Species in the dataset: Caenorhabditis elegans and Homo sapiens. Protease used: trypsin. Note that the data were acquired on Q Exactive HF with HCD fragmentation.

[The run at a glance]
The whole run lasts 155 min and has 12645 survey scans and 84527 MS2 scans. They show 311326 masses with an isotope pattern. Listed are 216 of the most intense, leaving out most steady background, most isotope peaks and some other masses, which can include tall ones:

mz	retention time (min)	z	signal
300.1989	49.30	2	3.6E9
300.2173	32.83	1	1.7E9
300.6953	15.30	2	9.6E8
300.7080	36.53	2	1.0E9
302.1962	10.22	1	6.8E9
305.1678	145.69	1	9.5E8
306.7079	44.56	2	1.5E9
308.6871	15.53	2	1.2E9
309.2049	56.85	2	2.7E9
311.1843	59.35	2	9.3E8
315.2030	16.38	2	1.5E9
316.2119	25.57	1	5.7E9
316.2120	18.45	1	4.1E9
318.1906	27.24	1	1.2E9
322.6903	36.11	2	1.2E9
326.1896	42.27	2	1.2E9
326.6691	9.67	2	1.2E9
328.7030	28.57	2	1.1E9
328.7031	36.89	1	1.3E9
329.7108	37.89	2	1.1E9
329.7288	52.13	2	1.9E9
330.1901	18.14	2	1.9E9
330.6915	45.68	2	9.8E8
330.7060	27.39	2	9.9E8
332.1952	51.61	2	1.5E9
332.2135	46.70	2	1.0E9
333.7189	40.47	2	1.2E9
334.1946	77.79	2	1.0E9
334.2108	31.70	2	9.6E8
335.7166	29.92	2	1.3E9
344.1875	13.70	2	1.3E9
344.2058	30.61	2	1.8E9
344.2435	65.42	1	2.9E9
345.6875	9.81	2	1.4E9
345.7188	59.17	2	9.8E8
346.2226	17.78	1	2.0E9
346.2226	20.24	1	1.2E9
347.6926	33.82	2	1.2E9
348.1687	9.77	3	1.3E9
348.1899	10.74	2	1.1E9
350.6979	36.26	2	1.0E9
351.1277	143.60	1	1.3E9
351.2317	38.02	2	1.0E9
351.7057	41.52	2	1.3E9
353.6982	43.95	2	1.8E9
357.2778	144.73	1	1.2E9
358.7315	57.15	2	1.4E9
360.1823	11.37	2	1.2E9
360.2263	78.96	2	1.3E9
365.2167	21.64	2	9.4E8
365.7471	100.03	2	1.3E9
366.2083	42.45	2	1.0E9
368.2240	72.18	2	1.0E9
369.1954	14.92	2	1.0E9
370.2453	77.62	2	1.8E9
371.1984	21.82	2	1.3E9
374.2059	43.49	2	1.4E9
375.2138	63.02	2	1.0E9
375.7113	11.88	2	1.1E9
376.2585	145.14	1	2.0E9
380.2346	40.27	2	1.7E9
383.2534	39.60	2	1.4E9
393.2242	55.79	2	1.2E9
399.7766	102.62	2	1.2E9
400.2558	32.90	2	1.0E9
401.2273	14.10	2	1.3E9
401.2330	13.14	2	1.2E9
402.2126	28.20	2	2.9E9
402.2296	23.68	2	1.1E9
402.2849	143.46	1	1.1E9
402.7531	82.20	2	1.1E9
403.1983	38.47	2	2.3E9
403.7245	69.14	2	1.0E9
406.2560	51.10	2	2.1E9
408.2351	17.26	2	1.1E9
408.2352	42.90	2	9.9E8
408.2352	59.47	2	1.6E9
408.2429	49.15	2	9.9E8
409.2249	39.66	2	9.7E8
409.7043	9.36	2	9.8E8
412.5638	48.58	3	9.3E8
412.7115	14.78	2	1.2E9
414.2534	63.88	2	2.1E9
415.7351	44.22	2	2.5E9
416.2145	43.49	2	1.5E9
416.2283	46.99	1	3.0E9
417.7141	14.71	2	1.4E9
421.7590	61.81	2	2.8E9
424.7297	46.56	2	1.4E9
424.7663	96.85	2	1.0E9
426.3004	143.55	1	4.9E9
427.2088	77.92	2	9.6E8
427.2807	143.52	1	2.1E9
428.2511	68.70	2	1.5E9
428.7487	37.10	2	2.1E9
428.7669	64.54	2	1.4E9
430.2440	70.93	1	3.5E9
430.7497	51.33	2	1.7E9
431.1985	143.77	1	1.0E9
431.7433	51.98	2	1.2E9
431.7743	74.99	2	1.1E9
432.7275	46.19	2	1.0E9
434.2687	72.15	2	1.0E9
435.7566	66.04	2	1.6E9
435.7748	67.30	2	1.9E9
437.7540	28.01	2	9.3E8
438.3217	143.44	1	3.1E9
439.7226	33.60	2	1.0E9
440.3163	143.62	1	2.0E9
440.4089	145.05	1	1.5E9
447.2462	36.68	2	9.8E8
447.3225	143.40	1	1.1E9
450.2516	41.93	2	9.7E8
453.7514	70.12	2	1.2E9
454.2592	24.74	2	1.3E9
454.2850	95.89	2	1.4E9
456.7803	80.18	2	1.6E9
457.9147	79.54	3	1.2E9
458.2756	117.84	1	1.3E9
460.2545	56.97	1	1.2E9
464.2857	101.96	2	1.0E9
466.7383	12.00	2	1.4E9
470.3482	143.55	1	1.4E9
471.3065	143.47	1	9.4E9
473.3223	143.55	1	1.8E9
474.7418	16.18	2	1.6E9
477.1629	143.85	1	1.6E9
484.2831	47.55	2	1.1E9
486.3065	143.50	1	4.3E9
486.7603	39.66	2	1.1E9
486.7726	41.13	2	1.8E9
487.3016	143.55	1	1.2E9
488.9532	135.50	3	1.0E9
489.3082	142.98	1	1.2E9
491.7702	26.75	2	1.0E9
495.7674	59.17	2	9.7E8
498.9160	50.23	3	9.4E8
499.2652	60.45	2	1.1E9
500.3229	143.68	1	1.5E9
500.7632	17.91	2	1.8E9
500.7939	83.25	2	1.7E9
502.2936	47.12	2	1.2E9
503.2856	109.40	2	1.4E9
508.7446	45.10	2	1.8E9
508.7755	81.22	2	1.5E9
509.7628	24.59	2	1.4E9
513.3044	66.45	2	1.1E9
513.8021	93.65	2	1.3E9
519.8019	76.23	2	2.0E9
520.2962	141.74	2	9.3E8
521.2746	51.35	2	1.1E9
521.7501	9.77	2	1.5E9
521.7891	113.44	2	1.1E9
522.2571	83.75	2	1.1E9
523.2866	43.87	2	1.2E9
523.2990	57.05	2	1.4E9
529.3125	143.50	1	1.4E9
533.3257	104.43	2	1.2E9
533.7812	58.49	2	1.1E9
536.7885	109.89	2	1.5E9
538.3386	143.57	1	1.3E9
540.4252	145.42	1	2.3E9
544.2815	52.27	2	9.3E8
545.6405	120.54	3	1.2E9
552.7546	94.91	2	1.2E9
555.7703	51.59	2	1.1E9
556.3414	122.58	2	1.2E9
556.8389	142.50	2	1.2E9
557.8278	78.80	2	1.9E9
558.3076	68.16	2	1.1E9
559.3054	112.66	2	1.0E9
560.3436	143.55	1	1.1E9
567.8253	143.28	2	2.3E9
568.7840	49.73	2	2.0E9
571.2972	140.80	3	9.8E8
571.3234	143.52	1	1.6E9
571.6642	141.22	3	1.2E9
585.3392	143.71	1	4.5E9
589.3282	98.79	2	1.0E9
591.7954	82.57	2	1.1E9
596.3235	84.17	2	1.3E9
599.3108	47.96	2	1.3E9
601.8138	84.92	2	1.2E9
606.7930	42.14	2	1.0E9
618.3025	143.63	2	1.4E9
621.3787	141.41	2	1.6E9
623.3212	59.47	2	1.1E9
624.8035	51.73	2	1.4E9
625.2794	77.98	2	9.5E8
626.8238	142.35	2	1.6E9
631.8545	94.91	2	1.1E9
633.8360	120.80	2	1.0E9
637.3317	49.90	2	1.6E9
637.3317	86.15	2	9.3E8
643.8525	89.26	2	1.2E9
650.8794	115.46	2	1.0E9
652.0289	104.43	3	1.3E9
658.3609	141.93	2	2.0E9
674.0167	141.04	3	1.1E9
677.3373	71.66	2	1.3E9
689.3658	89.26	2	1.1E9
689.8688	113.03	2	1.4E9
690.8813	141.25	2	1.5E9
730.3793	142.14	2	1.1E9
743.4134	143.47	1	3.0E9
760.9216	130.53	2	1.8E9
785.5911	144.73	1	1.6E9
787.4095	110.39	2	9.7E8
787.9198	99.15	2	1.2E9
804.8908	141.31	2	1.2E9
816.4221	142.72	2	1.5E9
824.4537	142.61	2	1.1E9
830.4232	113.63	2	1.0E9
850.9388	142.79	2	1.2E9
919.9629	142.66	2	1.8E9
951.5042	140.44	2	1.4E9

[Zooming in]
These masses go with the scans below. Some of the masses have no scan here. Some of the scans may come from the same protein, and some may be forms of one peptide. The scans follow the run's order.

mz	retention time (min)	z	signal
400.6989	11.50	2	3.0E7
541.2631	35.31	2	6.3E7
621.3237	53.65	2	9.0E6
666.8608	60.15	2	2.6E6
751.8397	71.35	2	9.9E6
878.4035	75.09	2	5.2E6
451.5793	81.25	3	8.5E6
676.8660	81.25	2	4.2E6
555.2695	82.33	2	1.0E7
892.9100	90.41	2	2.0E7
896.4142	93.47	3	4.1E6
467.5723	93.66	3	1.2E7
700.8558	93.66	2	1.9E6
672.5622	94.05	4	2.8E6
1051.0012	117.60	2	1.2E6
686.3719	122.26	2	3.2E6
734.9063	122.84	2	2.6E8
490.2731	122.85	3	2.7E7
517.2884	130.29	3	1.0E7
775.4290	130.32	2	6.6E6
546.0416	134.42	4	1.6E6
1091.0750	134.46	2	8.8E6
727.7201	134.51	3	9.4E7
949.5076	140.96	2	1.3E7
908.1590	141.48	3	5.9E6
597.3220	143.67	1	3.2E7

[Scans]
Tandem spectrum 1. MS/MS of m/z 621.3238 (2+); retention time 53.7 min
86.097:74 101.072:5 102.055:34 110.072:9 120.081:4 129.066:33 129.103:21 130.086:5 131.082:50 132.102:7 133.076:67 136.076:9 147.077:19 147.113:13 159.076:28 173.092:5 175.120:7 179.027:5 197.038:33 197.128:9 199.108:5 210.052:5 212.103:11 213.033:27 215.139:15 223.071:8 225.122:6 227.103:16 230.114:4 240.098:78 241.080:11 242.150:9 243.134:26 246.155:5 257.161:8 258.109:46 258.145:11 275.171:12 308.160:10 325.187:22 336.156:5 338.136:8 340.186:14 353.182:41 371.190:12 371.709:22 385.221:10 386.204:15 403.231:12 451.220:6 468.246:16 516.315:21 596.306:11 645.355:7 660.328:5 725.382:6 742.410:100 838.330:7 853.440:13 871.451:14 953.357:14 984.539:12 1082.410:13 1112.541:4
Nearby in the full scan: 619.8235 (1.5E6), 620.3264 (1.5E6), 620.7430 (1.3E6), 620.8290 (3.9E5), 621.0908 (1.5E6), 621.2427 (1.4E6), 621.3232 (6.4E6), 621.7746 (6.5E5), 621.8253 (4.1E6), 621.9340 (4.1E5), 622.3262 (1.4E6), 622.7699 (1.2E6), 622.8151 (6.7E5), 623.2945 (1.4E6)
Rank 1: EQLEPELQQK
Chance of being right: 0.99
Source protein: Sideroflexin-5 (sfxn-5, Q5FC79)
Peak assignments: 742.410: y6; 240.098: b2-H2O; 86.097: immonium L/I; 258.109: b2; 353.182: b3-H2O; 102.055: a1; 243.134: internal-LE; 371.709: y6²⁺; 129.103: y1-H2O; 516.315: y4; 227.103: internal-EP; 468.246: internal-QLEP; 215.139: internal-LE-CO; 386.204: y3-NH3; 340.186: internal-LEP; 871.451: y7; 853.440: y7-H2O; 147.113: y1; 984.539: y8; 371.190: b3; 403.231: y3; 275.171: y2; 241.080: b2-NH3; 596.306: internal-PELQQ; 258.145: y2-NH3; 385.221: y3-H2O; 242.150: internal-QL; 257.161: y2-H2O; 645.355: y5; 225.122: internal-LE-H2O; 725.382: y6-NH3; 101.072: immonium Q; 199.108: internal-EP-CO; 130.086: y1-NH3; 230.114: a2

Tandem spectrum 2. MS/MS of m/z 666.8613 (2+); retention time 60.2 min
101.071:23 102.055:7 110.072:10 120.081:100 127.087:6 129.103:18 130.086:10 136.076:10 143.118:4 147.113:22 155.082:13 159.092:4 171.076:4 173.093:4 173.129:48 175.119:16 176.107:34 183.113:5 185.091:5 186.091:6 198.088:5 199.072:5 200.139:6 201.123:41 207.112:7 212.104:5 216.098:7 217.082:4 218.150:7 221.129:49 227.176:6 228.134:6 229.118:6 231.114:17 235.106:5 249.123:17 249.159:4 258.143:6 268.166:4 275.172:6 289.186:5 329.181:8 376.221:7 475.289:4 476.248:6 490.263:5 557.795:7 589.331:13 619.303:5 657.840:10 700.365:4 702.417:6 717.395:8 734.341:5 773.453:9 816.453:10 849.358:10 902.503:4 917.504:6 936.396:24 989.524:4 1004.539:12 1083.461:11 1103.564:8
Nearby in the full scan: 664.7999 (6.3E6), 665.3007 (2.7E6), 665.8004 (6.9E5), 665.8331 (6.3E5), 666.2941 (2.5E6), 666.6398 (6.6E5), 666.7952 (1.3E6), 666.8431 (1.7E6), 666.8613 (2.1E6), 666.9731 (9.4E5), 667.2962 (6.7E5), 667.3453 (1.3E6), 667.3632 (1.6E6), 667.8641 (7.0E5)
Rank 1: SIQSTVQNTVQK
Chance of being right: 0.99
Source protein: Protein transport protein sec16 (sec-16a.2, H2KZQ8)
Peak assignments: 173.129: a2; 201.123: b2; 101.071: immonium Q; 147.113: y1; 129.103: y1-H2O; 589.331: y5; 1004.539: y9; 130.086: y1-NH3; 816.453: y7; 717.395: y6; 329.181: b3; 557.795: y10-H2O²⁺; 917.504: y8; 275.172: y2; 258.143: y2-NH3; 183.113: b2-H2O; 700.365: y6-NH3; 475.289: y4

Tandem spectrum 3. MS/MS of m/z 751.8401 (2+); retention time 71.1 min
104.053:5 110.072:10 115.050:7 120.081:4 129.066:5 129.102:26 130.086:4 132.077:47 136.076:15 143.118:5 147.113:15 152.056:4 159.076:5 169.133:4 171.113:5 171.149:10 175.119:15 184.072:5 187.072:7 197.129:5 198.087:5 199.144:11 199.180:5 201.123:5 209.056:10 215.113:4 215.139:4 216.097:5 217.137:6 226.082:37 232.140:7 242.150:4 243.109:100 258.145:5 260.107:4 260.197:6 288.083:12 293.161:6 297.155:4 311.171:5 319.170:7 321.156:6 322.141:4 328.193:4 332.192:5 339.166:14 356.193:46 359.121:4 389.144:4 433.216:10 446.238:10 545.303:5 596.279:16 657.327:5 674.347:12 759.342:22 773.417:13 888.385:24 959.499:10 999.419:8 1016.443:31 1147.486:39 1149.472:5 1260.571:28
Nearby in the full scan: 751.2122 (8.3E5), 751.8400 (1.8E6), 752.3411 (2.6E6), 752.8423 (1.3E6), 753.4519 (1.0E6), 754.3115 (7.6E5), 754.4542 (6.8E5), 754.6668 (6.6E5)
Rank 1: NQLMQEYYNSGR
Chance of being right: 0.99
Source protein: Peroxisomal Membrane Protein related (pmp-2, Q18598)
Peak assignments: 243.109: b2; 356.193: b3; 1147.486: y9; 226.082: b2-NH3; 1016.443: y8; 1260.571: y10; 888.385: y7; 759.342: y6; 596.279: y5; 136.076: immonium Y; 175.119: y1; 339.166: b3-NH3; 433.216: y4; 999.419: y8-NH3; 232.140: y2; 319.170: y3; 104.053: immonium M; 242.150: internal-QL; 215.113: a2; 260.107: internal-MQ

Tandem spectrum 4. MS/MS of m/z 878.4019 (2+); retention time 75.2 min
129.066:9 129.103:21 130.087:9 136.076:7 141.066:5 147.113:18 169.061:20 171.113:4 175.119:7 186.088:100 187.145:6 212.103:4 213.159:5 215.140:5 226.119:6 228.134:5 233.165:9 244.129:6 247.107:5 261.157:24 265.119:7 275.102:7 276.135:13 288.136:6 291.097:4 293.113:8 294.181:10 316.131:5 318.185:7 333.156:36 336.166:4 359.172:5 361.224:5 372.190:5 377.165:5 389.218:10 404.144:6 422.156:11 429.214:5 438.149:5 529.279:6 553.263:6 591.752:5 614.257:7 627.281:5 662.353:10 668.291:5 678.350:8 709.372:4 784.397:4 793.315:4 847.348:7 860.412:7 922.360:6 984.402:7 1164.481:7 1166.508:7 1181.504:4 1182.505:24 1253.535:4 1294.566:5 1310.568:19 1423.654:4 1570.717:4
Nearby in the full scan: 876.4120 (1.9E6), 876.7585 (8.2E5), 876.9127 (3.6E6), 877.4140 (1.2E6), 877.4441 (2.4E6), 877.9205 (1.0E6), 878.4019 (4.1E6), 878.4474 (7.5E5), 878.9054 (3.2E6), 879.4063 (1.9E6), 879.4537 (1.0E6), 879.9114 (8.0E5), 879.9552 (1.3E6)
Rank 1: GQFLGAPTH[Oxidation]YDYENK
Chance of being right: 0.45
Could also be: GQFLGAP[Oxidation]THYDYENK 0.05
The doubt is over which residue is modified.
Source protein: Cytochrome c oxidase subunit 4 (cox-4, Q9U329), if the peptide is right
Peak assignments for the first candidate: 186.088: b2; 333.156: b3; 1182.505: y9; 261.157: y2; 129.103: y1-H2O; 169.061: b2-NH3; 1310.568: y11; 147.113: y1; 276.135: internal-QF; 389.218: internal-QFL; 129.066: internal-GA; 130.087: y1-NH3; 293.113: internal-YE; 265.119: internal-YE-CO; 1164.481: y9-H2O; 275.102: internal-YE-H2O; 984.402: y7; 136.076: immonium Y; 553.263: y4; 226.119: internal-GAP; 244.129: y2-NH3; 372.190: y3-H2O; 627.281: y10²⁺; 429.214: b4-NH3; 316.131: b3-NH3; 591.752: y9²⁺; 668.291: y5; 171.113: internal-LG; 1570.717: y13; 1423.654: y12; 1253.535: y10; 793.315: internal-PTH[Oxidation]YDY

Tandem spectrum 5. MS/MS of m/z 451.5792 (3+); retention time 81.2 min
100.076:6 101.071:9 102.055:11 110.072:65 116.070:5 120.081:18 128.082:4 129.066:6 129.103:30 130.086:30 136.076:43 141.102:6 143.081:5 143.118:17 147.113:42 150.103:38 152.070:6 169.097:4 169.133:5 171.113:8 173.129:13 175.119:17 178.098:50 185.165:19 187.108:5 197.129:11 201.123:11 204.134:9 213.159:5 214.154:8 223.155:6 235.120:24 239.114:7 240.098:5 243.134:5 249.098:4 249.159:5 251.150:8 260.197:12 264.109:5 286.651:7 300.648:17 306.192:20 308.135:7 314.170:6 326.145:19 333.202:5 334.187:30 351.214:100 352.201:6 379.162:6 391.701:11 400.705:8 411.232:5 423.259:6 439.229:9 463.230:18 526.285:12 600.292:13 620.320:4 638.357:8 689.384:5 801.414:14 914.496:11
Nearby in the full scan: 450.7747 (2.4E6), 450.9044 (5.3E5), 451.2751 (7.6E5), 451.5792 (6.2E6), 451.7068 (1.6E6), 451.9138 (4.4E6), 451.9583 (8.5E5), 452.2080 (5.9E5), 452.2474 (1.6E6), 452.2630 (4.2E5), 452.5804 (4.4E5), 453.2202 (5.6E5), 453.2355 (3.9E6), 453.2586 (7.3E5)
Rank 1: LSTHLYSQYLK
Chance of being right: 0.99
Source protein: Peroxisomal Membrane Protein related (pmp-2, Q18598)
Peak assignments: 110.072: immonium H; 136.076: immonium Y; 147.113: y1; 130.086: y1-NH3; 129.103: y1-H2O; 334.187: internal-THL-H2O; 326.145: internal-STH; 801.414: y6; 173.129: a2; 526.285: y8²⁺; 260.197: y2; 914.496: y7; 201.123: b2; 439.229: b4; 101.071: immonium Q; 308.135: internal-STH-H2O; 423.259: y3; 379.162: internal-YSQ; 352.201: internal-THL; 411.232: a4; 620.320: y10²⁺

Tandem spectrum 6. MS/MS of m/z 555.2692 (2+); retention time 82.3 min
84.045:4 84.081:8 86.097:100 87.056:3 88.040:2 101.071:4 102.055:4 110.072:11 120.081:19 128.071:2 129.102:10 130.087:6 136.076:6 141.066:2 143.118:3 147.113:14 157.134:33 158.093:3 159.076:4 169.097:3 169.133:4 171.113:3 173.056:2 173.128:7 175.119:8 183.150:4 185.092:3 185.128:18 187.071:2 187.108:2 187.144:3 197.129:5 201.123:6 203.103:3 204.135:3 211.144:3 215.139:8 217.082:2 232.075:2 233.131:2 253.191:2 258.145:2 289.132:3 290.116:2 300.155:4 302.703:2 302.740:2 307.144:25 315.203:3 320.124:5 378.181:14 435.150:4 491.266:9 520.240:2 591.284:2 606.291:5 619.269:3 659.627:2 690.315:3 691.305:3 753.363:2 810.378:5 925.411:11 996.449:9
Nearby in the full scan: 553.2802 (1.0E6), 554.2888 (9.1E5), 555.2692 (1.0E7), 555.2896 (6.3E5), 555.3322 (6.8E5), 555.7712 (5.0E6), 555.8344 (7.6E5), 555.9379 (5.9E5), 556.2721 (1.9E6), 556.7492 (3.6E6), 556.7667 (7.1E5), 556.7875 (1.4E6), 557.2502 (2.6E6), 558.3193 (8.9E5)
Rank 1: IADGFDLAC[Carbamidomethyl]K
Chance of being right: 0.99
Source protein: T-complex protein 1 subunit epsilon (cct-5, P47209)
Peak assignments: 86.097: immonium L/I; 157.134: a2; 307.144: y2; 120.081: immonium F; 185.128: b2; 378.181: y3; 147.113: y1; 925.411: y8; 129.102: y1-H2O; 996.449: y9; 491.266: y4; 84.081: immonium K-NH3; 130.087: y1-NH3; 606.291: y5; 810.378: y7; 320.124: internal-DGF; 435.150: internal-DGFD; 159.076: internal-AD-CO; 300.155: b3; 619.269: b6; 289.132: y2-H2O; 187.071: internal-AD; 88.040: immonium D; 290.116: y2-NH3; 753.363: y6; 232.075: internal-AC[Carbamidomethyl]; 173.056: internal-DG

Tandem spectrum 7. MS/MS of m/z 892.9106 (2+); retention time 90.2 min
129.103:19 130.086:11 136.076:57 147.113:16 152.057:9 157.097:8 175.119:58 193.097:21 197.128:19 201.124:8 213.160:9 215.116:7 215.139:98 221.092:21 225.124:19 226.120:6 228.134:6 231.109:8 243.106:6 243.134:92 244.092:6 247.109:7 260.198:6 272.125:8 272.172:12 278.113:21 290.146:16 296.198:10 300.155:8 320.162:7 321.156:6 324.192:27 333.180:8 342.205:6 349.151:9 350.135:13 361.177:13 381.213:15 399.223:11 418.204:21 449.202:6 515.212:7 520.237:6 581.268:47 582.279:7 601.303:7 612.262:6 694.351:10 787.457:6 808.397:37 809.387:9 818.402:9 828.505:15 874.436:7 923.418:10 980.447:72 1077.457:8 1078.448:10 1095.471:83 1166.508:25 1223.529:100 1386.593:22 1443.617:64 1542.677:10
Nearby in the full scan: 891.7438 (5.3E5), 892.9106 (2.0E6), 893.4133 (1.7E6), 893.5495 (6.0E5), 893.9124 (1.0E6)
Rank 1: ELVGYGAN[Deamidated]GDNIYQDR
Chance of being right: 0.99
Source protein: Cytochrome c oxidase subunit 4 (cox-4, Q9U329)
Peak assignments: 1223.529: y11; 215.139: a2; 243.134: b2; 1095.471: y9; 980.447: y8; 1443.617: y13; 175.119: y1; 136.076: immonium Y; 581.268: y4; 808.397: y6; 324.192: b3-H2O; 1166.508: y10; 1386.593: y12; 221.092: internal-GY; 193.097: internal-GY-CO; 278.113: internal-GYG; 418.204: y3; 129.103: internal-VG-CO; 225.124: b2-H2O; 290.146: y2; 381.213: b4-H2O; 399.223: b4; 1542.677: y14; 694.351: y5; 1078.448: y9-NH3; 923.418: y7; 213.160: internal-LV; 349.151: internal-GYGA; 1077.457: y9-H2O; 157.097: internal-VG; 601.303: b6-H2O; 320.162: internal-VGY; 342.205: b3; 520.237: internal-IYQD; 228.134: internal-NI; 244.092: internal-QD; 612.262: y11²⁺

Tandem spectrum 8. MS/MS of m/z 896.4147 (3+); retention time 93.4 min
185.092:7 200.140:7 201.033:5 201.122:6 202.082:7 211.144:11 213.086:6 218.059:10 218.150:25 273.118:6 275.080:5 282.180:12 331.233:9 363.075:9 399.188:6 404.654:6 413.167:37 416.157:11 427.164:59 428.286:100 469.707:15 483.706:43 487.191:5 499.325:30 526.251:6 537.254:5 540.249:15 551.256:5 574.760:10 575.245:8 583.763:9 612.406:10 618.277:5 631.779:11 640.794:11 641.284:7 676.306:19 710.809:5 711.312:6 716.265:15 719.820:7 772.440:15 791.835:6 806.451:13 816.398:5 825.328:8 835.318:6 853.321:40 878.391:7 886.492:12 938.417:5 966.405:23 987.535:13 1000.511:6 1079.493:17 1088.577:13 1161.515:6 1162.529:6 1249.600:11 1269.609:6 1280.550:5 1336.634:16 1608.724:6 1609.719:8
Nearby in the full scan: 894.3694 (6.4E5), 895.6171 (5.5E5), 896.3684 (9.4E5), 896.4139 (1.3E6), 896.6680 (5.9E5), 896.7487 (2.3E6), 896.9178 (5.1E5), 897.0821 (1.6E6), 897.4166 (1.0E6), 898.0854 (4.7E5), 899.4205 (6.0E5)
Rank 1: YDHANDHIISNASC[Carbamidomethyl]TTNC[Carbamidomethyl]LAPLAK isolated at M+1
Chance of being right: 0.30
Could also be: YDHANDHIISNASC[Carbamidomethyl]TTN[Deamidated]C[Carbamidomethyl]LAPLAK 0.10
Either deamidation, or the instrument picked a heavier isotope.
Source protein: Glyceraldehyde-3-phosphate dehydrogenase 2 (gpd-2, P17329) (or a close relative), if the peptide is right
Peak assignments for the first candidate: 428.286: y4; 427.164: b7²⁺; 483.706: b8²⁺; 853.321: b7; 499.325: y5; 218.150: y2; 966.405: b8; 676.306: b12²⁺; 1079.493: b9; 716.265: b6; 540.249: b9²⁺; 772.440: y7; 1088.577: y10; 987.535: y9; 886.492: y8; 282.180: internal-LAP; 211.144: internal-PL; 631.779: b11-H2O²⁺; 640.794: b11²⁺; 416.157: b3; 612.406: y6; 574.760: b10-H2O²⁺; 583.763: b10²⁺; 331.233: y3; 825.328: a7; 575.245: b10-NH3²⁺; 202.082: internal-SN; 719.820: b13²⁺; 200.140: y2-H2O; 835.318: b7-H2O; 273.118: internal-SNA; 201.122: y2-NH3; 711.312: b13-NH3²⁺; 275.080: internal-NC[Carbamidomethyl]; 487.191: b4; 710.809: b13-H2O²⁺; 938.417: a8; 1280.550: b11

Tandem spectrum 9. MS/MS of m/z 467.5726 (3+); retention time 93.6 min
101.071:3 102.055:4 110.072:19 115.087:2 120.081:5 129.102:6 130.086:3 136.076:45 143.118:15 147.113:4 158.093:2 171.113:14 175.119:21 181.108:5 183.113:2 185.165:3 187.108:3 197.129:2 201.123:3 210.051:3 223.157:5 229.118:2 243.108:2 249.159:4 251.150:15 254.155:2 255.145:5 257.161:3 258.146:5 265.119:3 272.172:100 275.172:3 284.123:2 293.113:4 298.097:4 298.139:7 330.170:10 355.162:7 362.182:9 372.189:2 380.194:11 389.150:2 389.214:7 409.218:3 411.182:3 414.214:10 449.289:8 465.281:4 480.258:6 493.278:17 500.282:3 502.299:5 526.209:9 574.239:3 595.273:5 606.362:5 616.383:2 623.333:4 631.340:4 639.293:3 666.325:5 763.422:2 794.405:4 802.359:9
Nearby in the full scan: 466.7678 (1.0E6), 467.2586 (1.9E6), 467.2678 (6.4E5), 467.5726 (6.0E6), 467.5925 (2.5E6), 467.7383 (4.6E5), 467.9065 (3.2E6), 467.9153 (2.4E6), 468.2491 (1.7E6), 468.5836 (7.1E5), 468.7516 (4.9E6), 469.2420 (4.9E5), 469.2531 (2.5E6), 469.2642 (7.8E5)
Rank 1: YLHC[Carbamidomethyl]LDVIDPR
Chance of being right: 0.99
Source protein: Sideroflexin-5 (sfxn-5, Q5FC79)
Peak assignments: 272.172: y2; 136.076: immonium Y; 175.119: y1; 110.072: immonium H; 251.150: internal-LH; 414.214: b3; 802.359: b6; 526.209: internal-HC[Carbamidomethyl]LD; 255.145: y2-NH3; 223.157: internal-LH-CO; 249.159: a2; 298.097: internal-HC[Carbamidomethyl]; 574.239: b4; 201.123: internal-LD-CO; 411.182: internal-LHC[Carbamidomethyl]; 500.282: y4; 229.118: internal-LD; 389.150: internal-C[Carbamidomethyl]LD; 158.093: y1-NH3

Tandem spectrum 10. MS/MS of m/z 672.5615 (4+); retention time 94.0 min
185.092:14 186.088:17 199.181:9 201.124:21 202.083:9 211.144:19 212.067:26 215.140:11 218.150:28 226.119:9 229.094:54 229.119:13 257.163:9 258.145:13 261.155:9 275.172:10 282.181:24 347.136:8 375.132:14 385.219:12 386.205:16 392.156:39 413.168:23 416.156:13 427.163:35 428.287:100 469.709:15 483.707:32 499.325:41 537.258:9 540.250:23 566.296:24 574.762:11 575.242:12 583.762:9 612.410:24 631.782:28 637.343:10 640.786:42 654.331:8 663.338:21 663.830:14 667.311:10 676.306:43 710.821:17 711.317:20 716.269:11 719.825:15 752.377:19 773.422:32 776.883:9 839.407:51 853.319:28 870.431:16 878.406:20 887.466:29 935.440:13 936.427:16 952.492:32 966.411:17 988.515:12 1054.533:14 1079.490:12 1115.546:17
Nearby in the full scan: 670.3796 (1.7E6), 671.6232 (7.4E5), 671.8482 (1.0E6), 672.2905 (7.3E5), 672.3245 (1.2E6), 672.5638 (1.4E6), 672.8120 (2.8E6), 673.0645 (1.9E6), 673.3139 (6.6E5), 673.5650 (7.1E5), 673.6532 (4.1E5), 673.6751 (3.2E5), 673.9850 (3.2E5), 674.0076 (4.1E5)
Rank 1: YDHANDHIISNASC[Carbamidomethyl]TTN[Deamidated]C[Carbamidomethyl]LAPLAK
Chance of being right: 0.90
Source protein: Glyceraldehyde-3-phosphate dehydrogenase 2 (gpd-2, P17329) (or a close relative)
Peak assignments: 428.287: y4; 676.306: b12²⁺; 640.786: b11²⁺; 499.325: y5; 427.163: b7²⁺; 483.707: b8²⁺; 887.466: y8; 631.782: b11-H2O²⁺; 853.319: b7; 218.150: y2; 282.181: internal-LAP; 612.410: y6; 540.250: b9²⁺; 201.124: y2-NH3; 711.317: b13-H2O²⁺ isotope; 211.144: internal-PL; 710.821: b13-H2O²⁺; 966.411: b8; 186.088: internal-AN; 386.205: internal-ISNA; 870.431: y8-NH3; 719.825: b13²⁺; 416.156: b3; 988.515: y9; 1079.490: b9; 716.269: b6; 574.762: b10-H2O²⁺; 583.762: b10²⁺; 202.083: internal-SN

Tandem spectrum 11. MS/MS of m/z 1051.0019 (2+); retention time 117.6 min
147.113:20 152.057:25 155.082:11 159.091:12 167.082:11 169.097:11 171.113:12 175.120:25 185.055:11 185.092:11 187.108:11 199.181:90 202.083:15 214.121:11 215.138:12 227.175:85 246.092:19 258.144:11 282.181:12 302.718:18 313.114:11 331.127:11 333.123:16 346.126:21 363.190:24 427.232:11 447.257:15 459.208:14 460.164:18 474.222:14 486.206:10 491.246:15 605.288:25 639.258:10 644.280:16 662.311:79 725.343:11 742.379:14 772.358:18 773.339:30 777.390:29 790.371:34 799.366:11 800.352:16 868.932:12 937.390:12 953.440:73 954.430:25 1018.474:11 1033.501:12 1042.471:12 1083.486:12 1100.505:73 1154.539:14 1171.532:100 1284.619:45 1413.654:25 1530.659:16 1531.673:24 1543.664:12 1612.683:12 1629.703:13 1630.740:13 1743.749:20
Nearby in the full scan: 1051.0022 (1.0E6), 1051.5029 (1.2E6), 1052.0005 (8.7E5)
Rank 1: LIMNSEEIAFYQGNQSEK
Chance of being right: 0.99
Source protein: Peroxisomal Membrane Protein related (pmp-2, Q18598)
Peak assignments: 1171.532: y10; 199.181: a2; 227.175: b2; 662.311: y6; 953.440: y8; 1100.505: y9; 1284.619: y11; 790.371: y7; 773.339: y7-NH3; 605.288: y5; 1413.654: y12; 363.190: y3; 346.126: internal-SEE; 147.113: y1; 246.092: internal-MN; 772.358: y7-H2O; 800.352: b7-NH3; 333.123: internal-MNS; 491.246: y4; 202.083: internal-NS; 474.222: y4-NH3; 459.208: internal-SEEI; 1083.486: y9-NH3; 1612.683: y14-NH3; 1042.471: parent-NH3²⁺; 313.114: internal-NSE-H2O; 331.127: internal-NSE; 258.144: y2-H2O; 799.366: b7-H2O

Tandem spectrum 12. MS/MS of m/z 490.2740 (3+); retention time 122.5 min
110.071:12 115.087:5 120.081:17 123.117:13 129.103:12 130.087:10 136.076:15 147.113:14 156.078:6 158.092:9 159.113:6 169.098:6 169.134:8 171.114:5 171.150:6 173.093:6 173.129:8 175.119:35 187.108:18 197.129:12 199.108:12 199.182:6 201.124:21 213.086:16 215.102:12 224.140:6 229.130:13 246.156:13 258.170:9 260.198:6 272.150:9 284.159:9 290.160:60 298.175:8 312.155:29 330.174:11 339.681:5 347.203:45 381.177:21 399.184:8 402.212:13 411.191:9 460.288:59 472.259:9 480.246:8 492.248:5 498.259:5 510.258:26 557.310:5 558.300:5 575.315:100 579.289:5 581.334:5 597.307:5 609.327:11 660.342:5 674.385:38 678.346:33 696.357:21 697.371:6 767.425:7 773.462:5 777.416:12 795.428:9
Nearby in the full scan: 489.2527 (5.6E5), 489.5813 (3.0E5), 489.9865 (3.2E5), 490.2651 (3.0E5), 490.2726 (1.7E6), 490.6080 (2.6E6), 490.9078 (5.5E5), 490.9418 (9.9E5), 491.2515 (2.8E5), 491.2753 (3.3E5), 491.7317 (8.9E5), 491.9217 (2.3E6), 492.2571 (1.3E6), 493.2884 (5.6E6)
Rank 1: VPTPDVSVVDLTAR
Chance of being right: 0.99
Source protein: Glyceraldehyde-3-phosphate dehydrogenase 2 (gpd-2, P17329) (or a close relative)
Peak assignments: 575.315: y5; 460.288: y4; 347.203: y3; 674.385: y6; 175.119: y1; 678.346: b7-H2O; 312.155: internal-PDV; 510.258: b5; 696.357: b7; 187.108: internal-VS; 213.086: internal-PD; 246.156: y2; 229.130: y2-NH3; 777.416: b8-H2O; 197.129: b2; 199.108: internal-PT; 215.102: internal-DV; 330.174: y3-NH3; 609.327: b6; 158.092: y1-NH3; 411.191: internal-PTPD; 795.428: b8; 169.134: a2; 298.175: b3; 159.113: internal-VS-CO; 173.093: internal-TA; 169.098: internal-VS-H2O; 557.310: y5-H2O; 492.248: b5-H2O; 171.114: internal-PT-CO; 498.259: internal-PDVSV; 581.334: a6

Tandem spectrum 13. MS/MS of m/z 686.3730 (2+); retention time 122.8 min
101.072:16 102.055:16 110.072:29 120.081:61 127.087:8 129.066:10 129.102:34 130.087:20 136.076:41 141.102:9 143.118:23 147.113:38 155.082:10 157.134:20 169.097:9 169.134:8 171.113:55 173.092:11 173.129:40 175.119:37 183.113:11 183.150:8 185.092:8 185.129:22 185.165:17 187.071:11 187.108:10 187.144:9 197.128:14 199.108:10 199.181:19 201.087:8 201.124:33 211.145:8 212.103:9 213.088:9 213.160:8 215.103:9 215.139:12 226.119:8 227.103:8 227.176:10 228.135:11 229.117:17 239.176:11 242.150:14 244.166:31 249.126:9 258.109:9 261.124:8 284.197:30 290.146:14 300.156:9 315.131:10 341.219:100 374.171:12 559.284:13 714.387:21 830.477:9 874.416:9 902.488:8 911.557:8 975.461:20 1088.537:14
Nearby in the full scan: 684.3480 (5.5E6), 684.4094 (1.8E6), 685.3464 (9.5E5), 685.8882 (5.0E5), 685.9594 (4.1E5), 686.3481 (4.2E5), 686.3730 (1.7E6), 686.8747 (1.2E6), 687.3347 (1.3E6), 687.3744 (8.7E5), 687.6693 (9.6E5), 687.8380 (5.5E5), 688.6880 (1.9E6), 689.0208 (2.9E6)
Rank 1: VAILTC[Carbamidomethyl]PFEPPK
Chance of being right: 0.99
Source protein: T-complex protein 1 subunit epsilon (cct-5, P47209)
Peak assignments: 341.219: y3; 120.081: immonium F; 171.113: b2; 147.113: y1; 129.102: y1-H2O; 244.166: y2; 284.197: b3; 143.118: a2; 714.387: y6; 130.087: y1-NH3; 975.461: y8; 102.055: immonium E; 1088.537: y9; 374.171: internal-PFE; 874.416: y7; 902.488: b8

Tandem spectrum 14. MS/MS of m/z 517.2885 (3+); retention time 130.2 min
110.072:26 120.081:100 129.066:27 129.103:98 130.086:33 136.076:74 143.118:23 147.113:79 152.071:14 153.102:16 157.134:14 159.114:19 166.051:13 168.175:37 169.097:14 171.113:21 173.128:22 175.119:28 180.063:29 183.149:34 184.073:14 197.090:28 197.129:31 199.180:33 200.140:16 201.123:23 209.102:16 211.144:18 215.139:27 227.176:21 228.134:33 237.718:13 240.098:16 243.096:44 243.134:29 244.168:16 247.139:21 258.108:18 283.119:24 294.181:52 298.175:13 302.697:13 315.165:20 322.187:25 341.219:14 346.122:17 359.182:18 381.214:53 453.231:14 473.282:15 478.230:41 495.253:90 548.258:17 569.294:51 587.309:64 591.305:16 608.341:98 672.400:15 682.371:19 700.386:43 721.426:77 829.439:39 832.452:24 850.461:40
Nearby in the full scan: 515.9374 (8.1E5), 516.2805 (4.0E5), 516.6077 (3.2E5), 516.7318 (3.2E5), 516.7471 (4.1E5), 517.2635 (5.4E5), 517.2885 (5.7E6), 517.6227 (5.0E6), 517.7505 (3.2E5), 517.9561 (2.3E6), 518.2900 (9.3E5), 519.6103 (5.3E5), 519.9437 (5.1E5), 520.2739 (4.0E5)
Rank 1: KLEESLELLNSFK
Chance of being right: 0.99
Source protein: Sideroflexin-5 (sfxn-5, Q5FC79)
Peak assignments: 120.081: immonium F; 608.341: y5; 129.103: y1-H2O; 495.253: y4; 147.113: y1; 721.426: y6; 587.309: b5; 381.214: y3; 294.181: y2; 569.294: b5-H2O; 700.386: b6; 478.230: y4-NH3; 850.461: y7; 829.439: b7; 199.180: internal-LL-CO; 130.086: y1-NH3; 228.134: internal-LN; 243.134: internal-LE; 215.139: internal-LE-CO; 832.452: y7-H2O; 201.123: internal-SL; 173.128: internal-SL-CO; 227.176: internal-LL; 315.165: internal-LNS; 682.371: b6-H2O; 346.122: internal-EES; 591.305: y5-NH3; 200.140: internal-LN-CO; 341.219: internal-LLN

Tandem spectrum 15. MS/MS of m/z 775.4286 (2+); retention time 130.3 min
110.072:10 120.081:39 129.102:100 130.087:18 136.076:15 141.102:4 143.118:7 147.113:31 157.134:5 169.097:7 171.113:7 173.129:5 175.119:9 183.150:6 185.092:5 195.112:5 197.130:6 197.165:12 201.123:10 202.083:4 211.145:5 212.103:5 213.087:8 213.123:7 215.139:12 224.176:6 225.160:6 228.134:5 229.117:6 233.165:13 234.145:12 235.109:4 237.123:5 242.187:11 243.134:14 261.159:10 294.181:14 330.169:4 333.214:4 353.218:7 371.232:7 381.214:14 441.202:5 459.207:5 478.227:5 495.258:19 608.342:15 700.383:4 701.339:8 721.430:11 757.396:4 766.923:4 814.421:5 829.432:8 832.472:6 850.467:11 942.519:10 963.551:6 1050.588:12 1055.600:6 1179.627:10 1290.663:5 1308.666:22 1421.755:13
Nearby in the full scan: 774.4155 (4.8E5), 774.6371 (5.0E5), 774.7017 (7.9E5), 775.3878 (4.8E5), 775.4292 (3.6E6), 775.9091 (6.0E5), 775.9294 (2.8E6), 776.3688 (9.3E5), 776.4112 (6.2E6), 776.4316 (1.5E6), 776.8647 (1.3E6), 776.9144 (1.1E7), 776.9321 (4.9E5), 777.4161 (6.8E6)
Same neutral mass as scan 14, in a different charge state and at about the same time. Shared peaks include that scan's b7, y1, y2, y3, y4, y5, y6 and y7.
Rank 1: KLEESLELLNSFK
Chance of being right: 0.99
Source protein: Sideroflexin-5 (sfxn-5, Q5FC79)
Peak assignments: 129.102: y1-H2O; 120.081: immonium F; 147.113: y1; 1308.666: y11; 495.258: y4; 130.087: y1-NH3; 608.342: y5; 381.214: y3; 294.181: y2; 243.134: internal-LE; 1421.755: y12; 1050.588: y9; 215.139: internal-LE-CO; 721.430: y6; 242.187: b2; 850.467: y7; 1179.627: y10; 201.123: internal-SL; 942.519: b8; 829.432: b7; 371.232: b3; 353.218: b3-H2O; 963.551: y8; 224.176: b2-H2O; 1055.600: b9; 225.160: b2-NH3; 228.134: internal-LN; 1290.663: y11-H2O; 173.129: internal-SL-CO; 478.227: y4-NH3; 459.207: internal-LEES; 766.923: parent-NH3²⁺; 235.109: internal-SF; 700.383: b6; 330.169: internal-ESL; 202.083: internal-NS

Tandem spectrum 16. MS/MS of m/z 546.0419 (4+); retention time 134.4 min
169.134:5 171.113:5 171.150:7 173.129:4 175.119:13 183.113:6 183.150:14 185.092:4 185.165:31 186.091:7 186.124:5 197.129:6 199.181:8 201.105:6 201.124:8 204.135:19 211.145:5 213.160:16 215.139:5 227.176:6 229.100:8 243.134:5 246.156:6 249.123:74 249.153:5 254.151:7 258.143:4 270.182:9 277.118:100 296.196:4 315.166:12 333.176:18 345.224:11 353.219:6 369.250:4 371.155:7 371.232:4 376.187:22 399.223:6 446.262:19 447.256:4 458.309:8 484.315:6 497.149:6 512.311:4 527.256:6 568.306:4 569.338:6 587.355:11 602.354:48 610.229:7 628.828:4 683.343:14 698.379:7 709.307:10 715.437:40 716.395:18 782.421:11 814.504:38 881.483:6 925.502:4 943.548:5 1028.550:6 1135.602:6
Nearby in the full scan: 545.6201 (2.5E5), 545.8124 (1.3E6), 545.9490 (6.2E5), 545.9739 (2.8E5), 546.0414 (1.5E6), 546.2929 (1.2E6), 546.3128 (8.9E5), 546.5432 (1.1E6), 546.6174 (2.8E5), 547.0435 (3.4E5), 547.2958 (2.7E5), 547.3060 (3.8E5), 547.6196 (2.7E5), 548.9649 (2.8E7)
Rank 1: VIISAPSADAPMFVVGVNHEK
Chance of being right: 0.90
Source protein: Glyceraldehyde-3-phosphate dehydrogenase 2 (gpd-2, P17329) (or a close relative)
Peak assignments: 185.165: a2; 333.176: y6-H2O²⁺; 213.160: b2; 683.343: y6; 782.421: y7; 527.256: y4; 1028.550: y9; 484.315: b5; 881.483: y8; 1135.602: b12-H2O; 628.828: y11²⁺; 258.143: y2-H2O; 925.502: b10
Likely co-fragmented peptide: FEVLGVLEGK [z=2] - 204.135: y2; 277.118: b2; 376.187: b3; 446.262: y4; 602.354: y6; 715.437: y7; 814.504: y8; 943.548: y9

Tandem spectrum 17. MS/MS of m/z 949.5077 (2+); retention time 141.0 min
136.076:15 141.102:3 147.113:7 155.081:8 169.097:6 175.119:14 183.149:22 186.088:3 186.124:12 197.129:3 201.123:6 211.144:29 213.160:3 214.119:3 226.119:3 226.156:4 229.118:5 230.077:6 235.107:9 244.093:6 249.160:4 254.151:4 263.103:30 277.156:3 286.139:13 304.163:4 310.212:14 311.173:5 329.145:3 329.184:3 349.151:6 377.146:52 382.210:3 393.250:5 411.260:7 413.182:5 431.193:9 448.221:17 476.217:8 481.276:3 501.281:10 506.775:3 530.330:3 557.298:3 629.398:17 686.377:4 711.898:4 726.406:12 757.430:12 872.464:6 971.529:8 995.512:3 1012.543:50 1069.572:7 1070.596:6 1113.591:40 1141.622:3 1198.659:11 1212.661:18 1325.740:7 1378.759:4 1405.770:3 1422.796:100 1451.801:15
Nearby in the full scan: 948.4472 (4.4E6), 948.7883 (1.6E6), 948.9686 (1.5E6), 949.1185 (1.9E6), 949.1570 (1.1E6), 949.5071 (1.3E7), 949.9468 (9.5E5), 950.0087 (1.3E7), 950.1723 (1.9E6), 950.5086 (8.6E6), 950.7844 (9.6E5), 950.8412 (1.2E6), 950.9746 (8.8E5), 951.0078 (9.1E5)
Rank 1: FDNVPLVTPNGDVLIER
Chance of being right: 0.99
Source protein: Peroxisomal Membrane Protein related (pmp-2, Q18598)
Peak assignments: 1422.796: y13; 377.146: b3; 1012.543: y9; 1113.591: y10; 263.103: b2; 211.144: internal-PL; 183.149: internal-PL-CO; 1212.661: y11; 448.221: a4; 629.398: y5; 310.212: internal-VPL; 175.119: y1; 186.124: internal-NV-CO; 235.107: a2; 476.217: b4; 411.260: internal-PLVT; 1325.740: y12; 201.123: internal-VT; 349.151: a3; 230.077: internal-DN; 311.173: internal-NVP; 711.898: y13²⁺; 304.163: y2; 1405.770: y13-NH3; 197.129: internal-VP; 506.775: y9²⁺; 329.145: internal-DNV; 557.298: y10²⁺; 530.330: y4; 213.160: internal-LV; 214.119: internal-NV; 995.512: y9-NH3

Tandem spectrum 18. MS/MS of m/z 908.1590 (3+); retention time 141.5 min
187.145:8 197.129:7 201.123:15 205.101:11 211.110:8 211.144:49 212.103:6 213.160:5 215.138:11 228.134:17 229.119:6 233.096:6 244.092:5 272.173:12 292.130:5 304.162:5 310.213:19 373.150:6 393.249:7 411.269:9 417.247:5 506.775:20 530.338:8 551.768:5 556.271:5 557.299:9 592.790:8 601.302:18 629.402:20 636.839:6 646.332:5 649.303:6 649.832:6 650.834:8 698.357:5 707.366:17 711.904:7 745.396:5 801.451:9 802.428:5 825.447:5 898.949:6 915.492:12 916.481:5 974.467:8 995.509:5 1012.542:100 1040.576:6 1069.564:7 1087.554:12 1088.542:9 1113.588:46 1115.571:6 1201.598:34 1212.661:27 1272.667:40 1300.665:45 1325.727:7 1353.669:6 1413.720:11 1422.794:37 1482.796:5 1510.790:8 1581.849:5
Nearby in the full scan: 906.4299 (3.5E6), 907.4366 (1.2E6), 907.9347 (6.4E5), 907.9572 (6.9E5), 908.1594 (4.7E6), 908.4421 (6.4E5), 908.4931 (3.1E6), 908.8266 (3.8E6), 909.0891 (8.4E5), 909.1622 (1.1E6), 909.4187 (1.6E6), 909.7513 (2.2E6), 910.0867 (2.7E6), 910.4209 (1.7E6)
Compared with scan 17, the neutral mass is about 824.45 Da heavier. Shared peaks include scan 17's y5, y9, y9²⁺, y10, y10²⁺, y11, y13 and y13²⁺. Shifted by that mass: that scan's b2 to 1087.554 (b9 here), b3 to 1201.598 (b10 here), b4 to 1300.665 (b11 here).
Rank 1: VQDNVIRFDNVPLVTPNGDVLIER
Chance of being right: 0.99
Source protein: Peroxisomal Membrane Protein related (pmp-2, Q18598)
Peak assignments: 1012.542: y9; 211.144: internal-PL; 1113.588: y10; 1300.665: b11; 1272.667: a11; 1422.794: y13; 1201.598: b10; 1212.661: y11; 506.775: y9²⁺; 629.402: y5; 310.213: internal-VPL; 601.302: b10²⁺; 228.134: b2; 201.123: internal-VT; 1087.554: b9; 915.492: y8; 557.299: y10²⁺; 801.451: y7; 592.790: b10-NH3²⁺; 211.110: b2-NH3; 650.834: b11²⁺; 1510.790: b13; 197.129: internal-VP; 711.904: y13²⁺; 212.103: internal-PN; 417.247: y3; 213.160: internal-VI; 995.509: y9-NH3; 304.162: y2; 556.271: b5; 244.092: internal-QD

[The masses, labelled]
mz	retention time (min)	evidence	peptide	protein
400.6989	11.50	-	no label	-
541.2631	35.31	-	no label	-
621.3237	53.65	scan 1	EQLEPELQQK	sfxn-5
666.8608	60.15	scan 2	SIQSTVQNTVQK	sec-16a.2
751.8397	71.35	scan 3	NQLMQEYYNSGR	pmp-2
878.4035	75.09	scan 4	GQFLGAPTH[Oxidation]YDYENK (only a guess)	cox-4, if the peptide is right
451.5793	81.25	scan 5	LSTHLYSQYLK	pmp-2
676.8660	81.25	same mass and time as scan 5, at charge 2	LSTHLYSQYLK	pmp-2
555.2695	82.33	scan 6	IADGFDLAC[Carbamidomethyl]K	cct-5
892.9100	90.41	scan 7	ELVGYGAN[Deamidated]GDNIYQDR	cox-4
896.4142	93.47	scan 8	YDHANDHIISNASC[Carbamidomethyl]TTNC[Carbamidomethyl]LAPLAK isolated at M+1 (only a guess)	gpd-2 (or a close relative), if the peptide is right
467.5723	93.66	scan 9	YLHC[Carbamidomethyl]LDVIDPR	sfxn-5
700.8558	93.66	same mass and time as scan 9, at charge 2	YLHC[Carbamidomethyl]LDVIDPR	sfxn-5
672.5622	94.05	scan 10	YDHANDHIISNASC[Carbamidomethyl]TTN[Deamidated]C[Carbamidomethyl]LAPLAK	gpd-2 (or a close relative)
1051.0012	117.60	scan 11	LIMNSEEIAFYQGNQSEK	pmp-2
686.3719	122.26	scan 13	VAILTC[Carbamidomethyl]PFEPPK	cct-5
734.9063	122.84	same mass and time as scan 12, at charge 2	VPTPDVSVVDLTAR	gpd-2 (or a close relative)
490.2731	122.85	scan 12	VPTPDVSVVDLTAR	gpd-2 (or a close relative)
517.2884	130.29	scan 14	KLEESLELLNSFK	sfxn-5
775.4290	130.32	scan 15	KLEESLELLNSFK	sfxn-5
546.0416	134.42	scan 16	VIISAPSADAPMFVVGVNHEK	gpd-2 (or a close relative)
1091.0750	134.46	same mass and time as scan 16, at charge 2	VIISAPSADAPMFVVGVNHEK	gpd-2 (or a close relative)
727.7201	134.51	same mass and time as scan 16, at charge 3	VIISAPSADAPMFVVGVNHEK	gpd-2 (or a close relative)
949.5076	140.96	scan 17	FDNVPLVTPNGDVLIER	pmp-2
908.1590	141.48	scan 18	VQDNVIRFDNVPLVTPNGDVLIER	pmp-2
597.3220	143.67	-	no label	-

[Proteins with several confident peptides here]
- Scans 1, 9, 14 and 15: 3 peptides of Sideroflexin-5 (sfxn-5, Q5FC79). These scans cover residues 32-42, 50-62 and 310-319 of its 331 residues.
- Scans 3, 5, 11, 17 and 18: 5 peptides of Peroxisomal Membrane Protein related (pmp-2, Q18598). These scans cover residues 161-171, 275-292, 354-365 and 437-460 of its 661 residues.
- Scans 6 and 13: 2 peptides of T-complex protein 1 subunit epsilon (cct-5, P47209). These scans cover residues 134-143 and 247-258 of its 542 residues.
- Scans 10, 12 and 16: 3 peptides of Glyceraldehyde-3-phosphate dehydrogenase 2 (gpd-2, P17329). These scans cover residues 124-168 and 241-254 of its 341 residues. Each could also come from a close relative. Scan 8 may belong here too.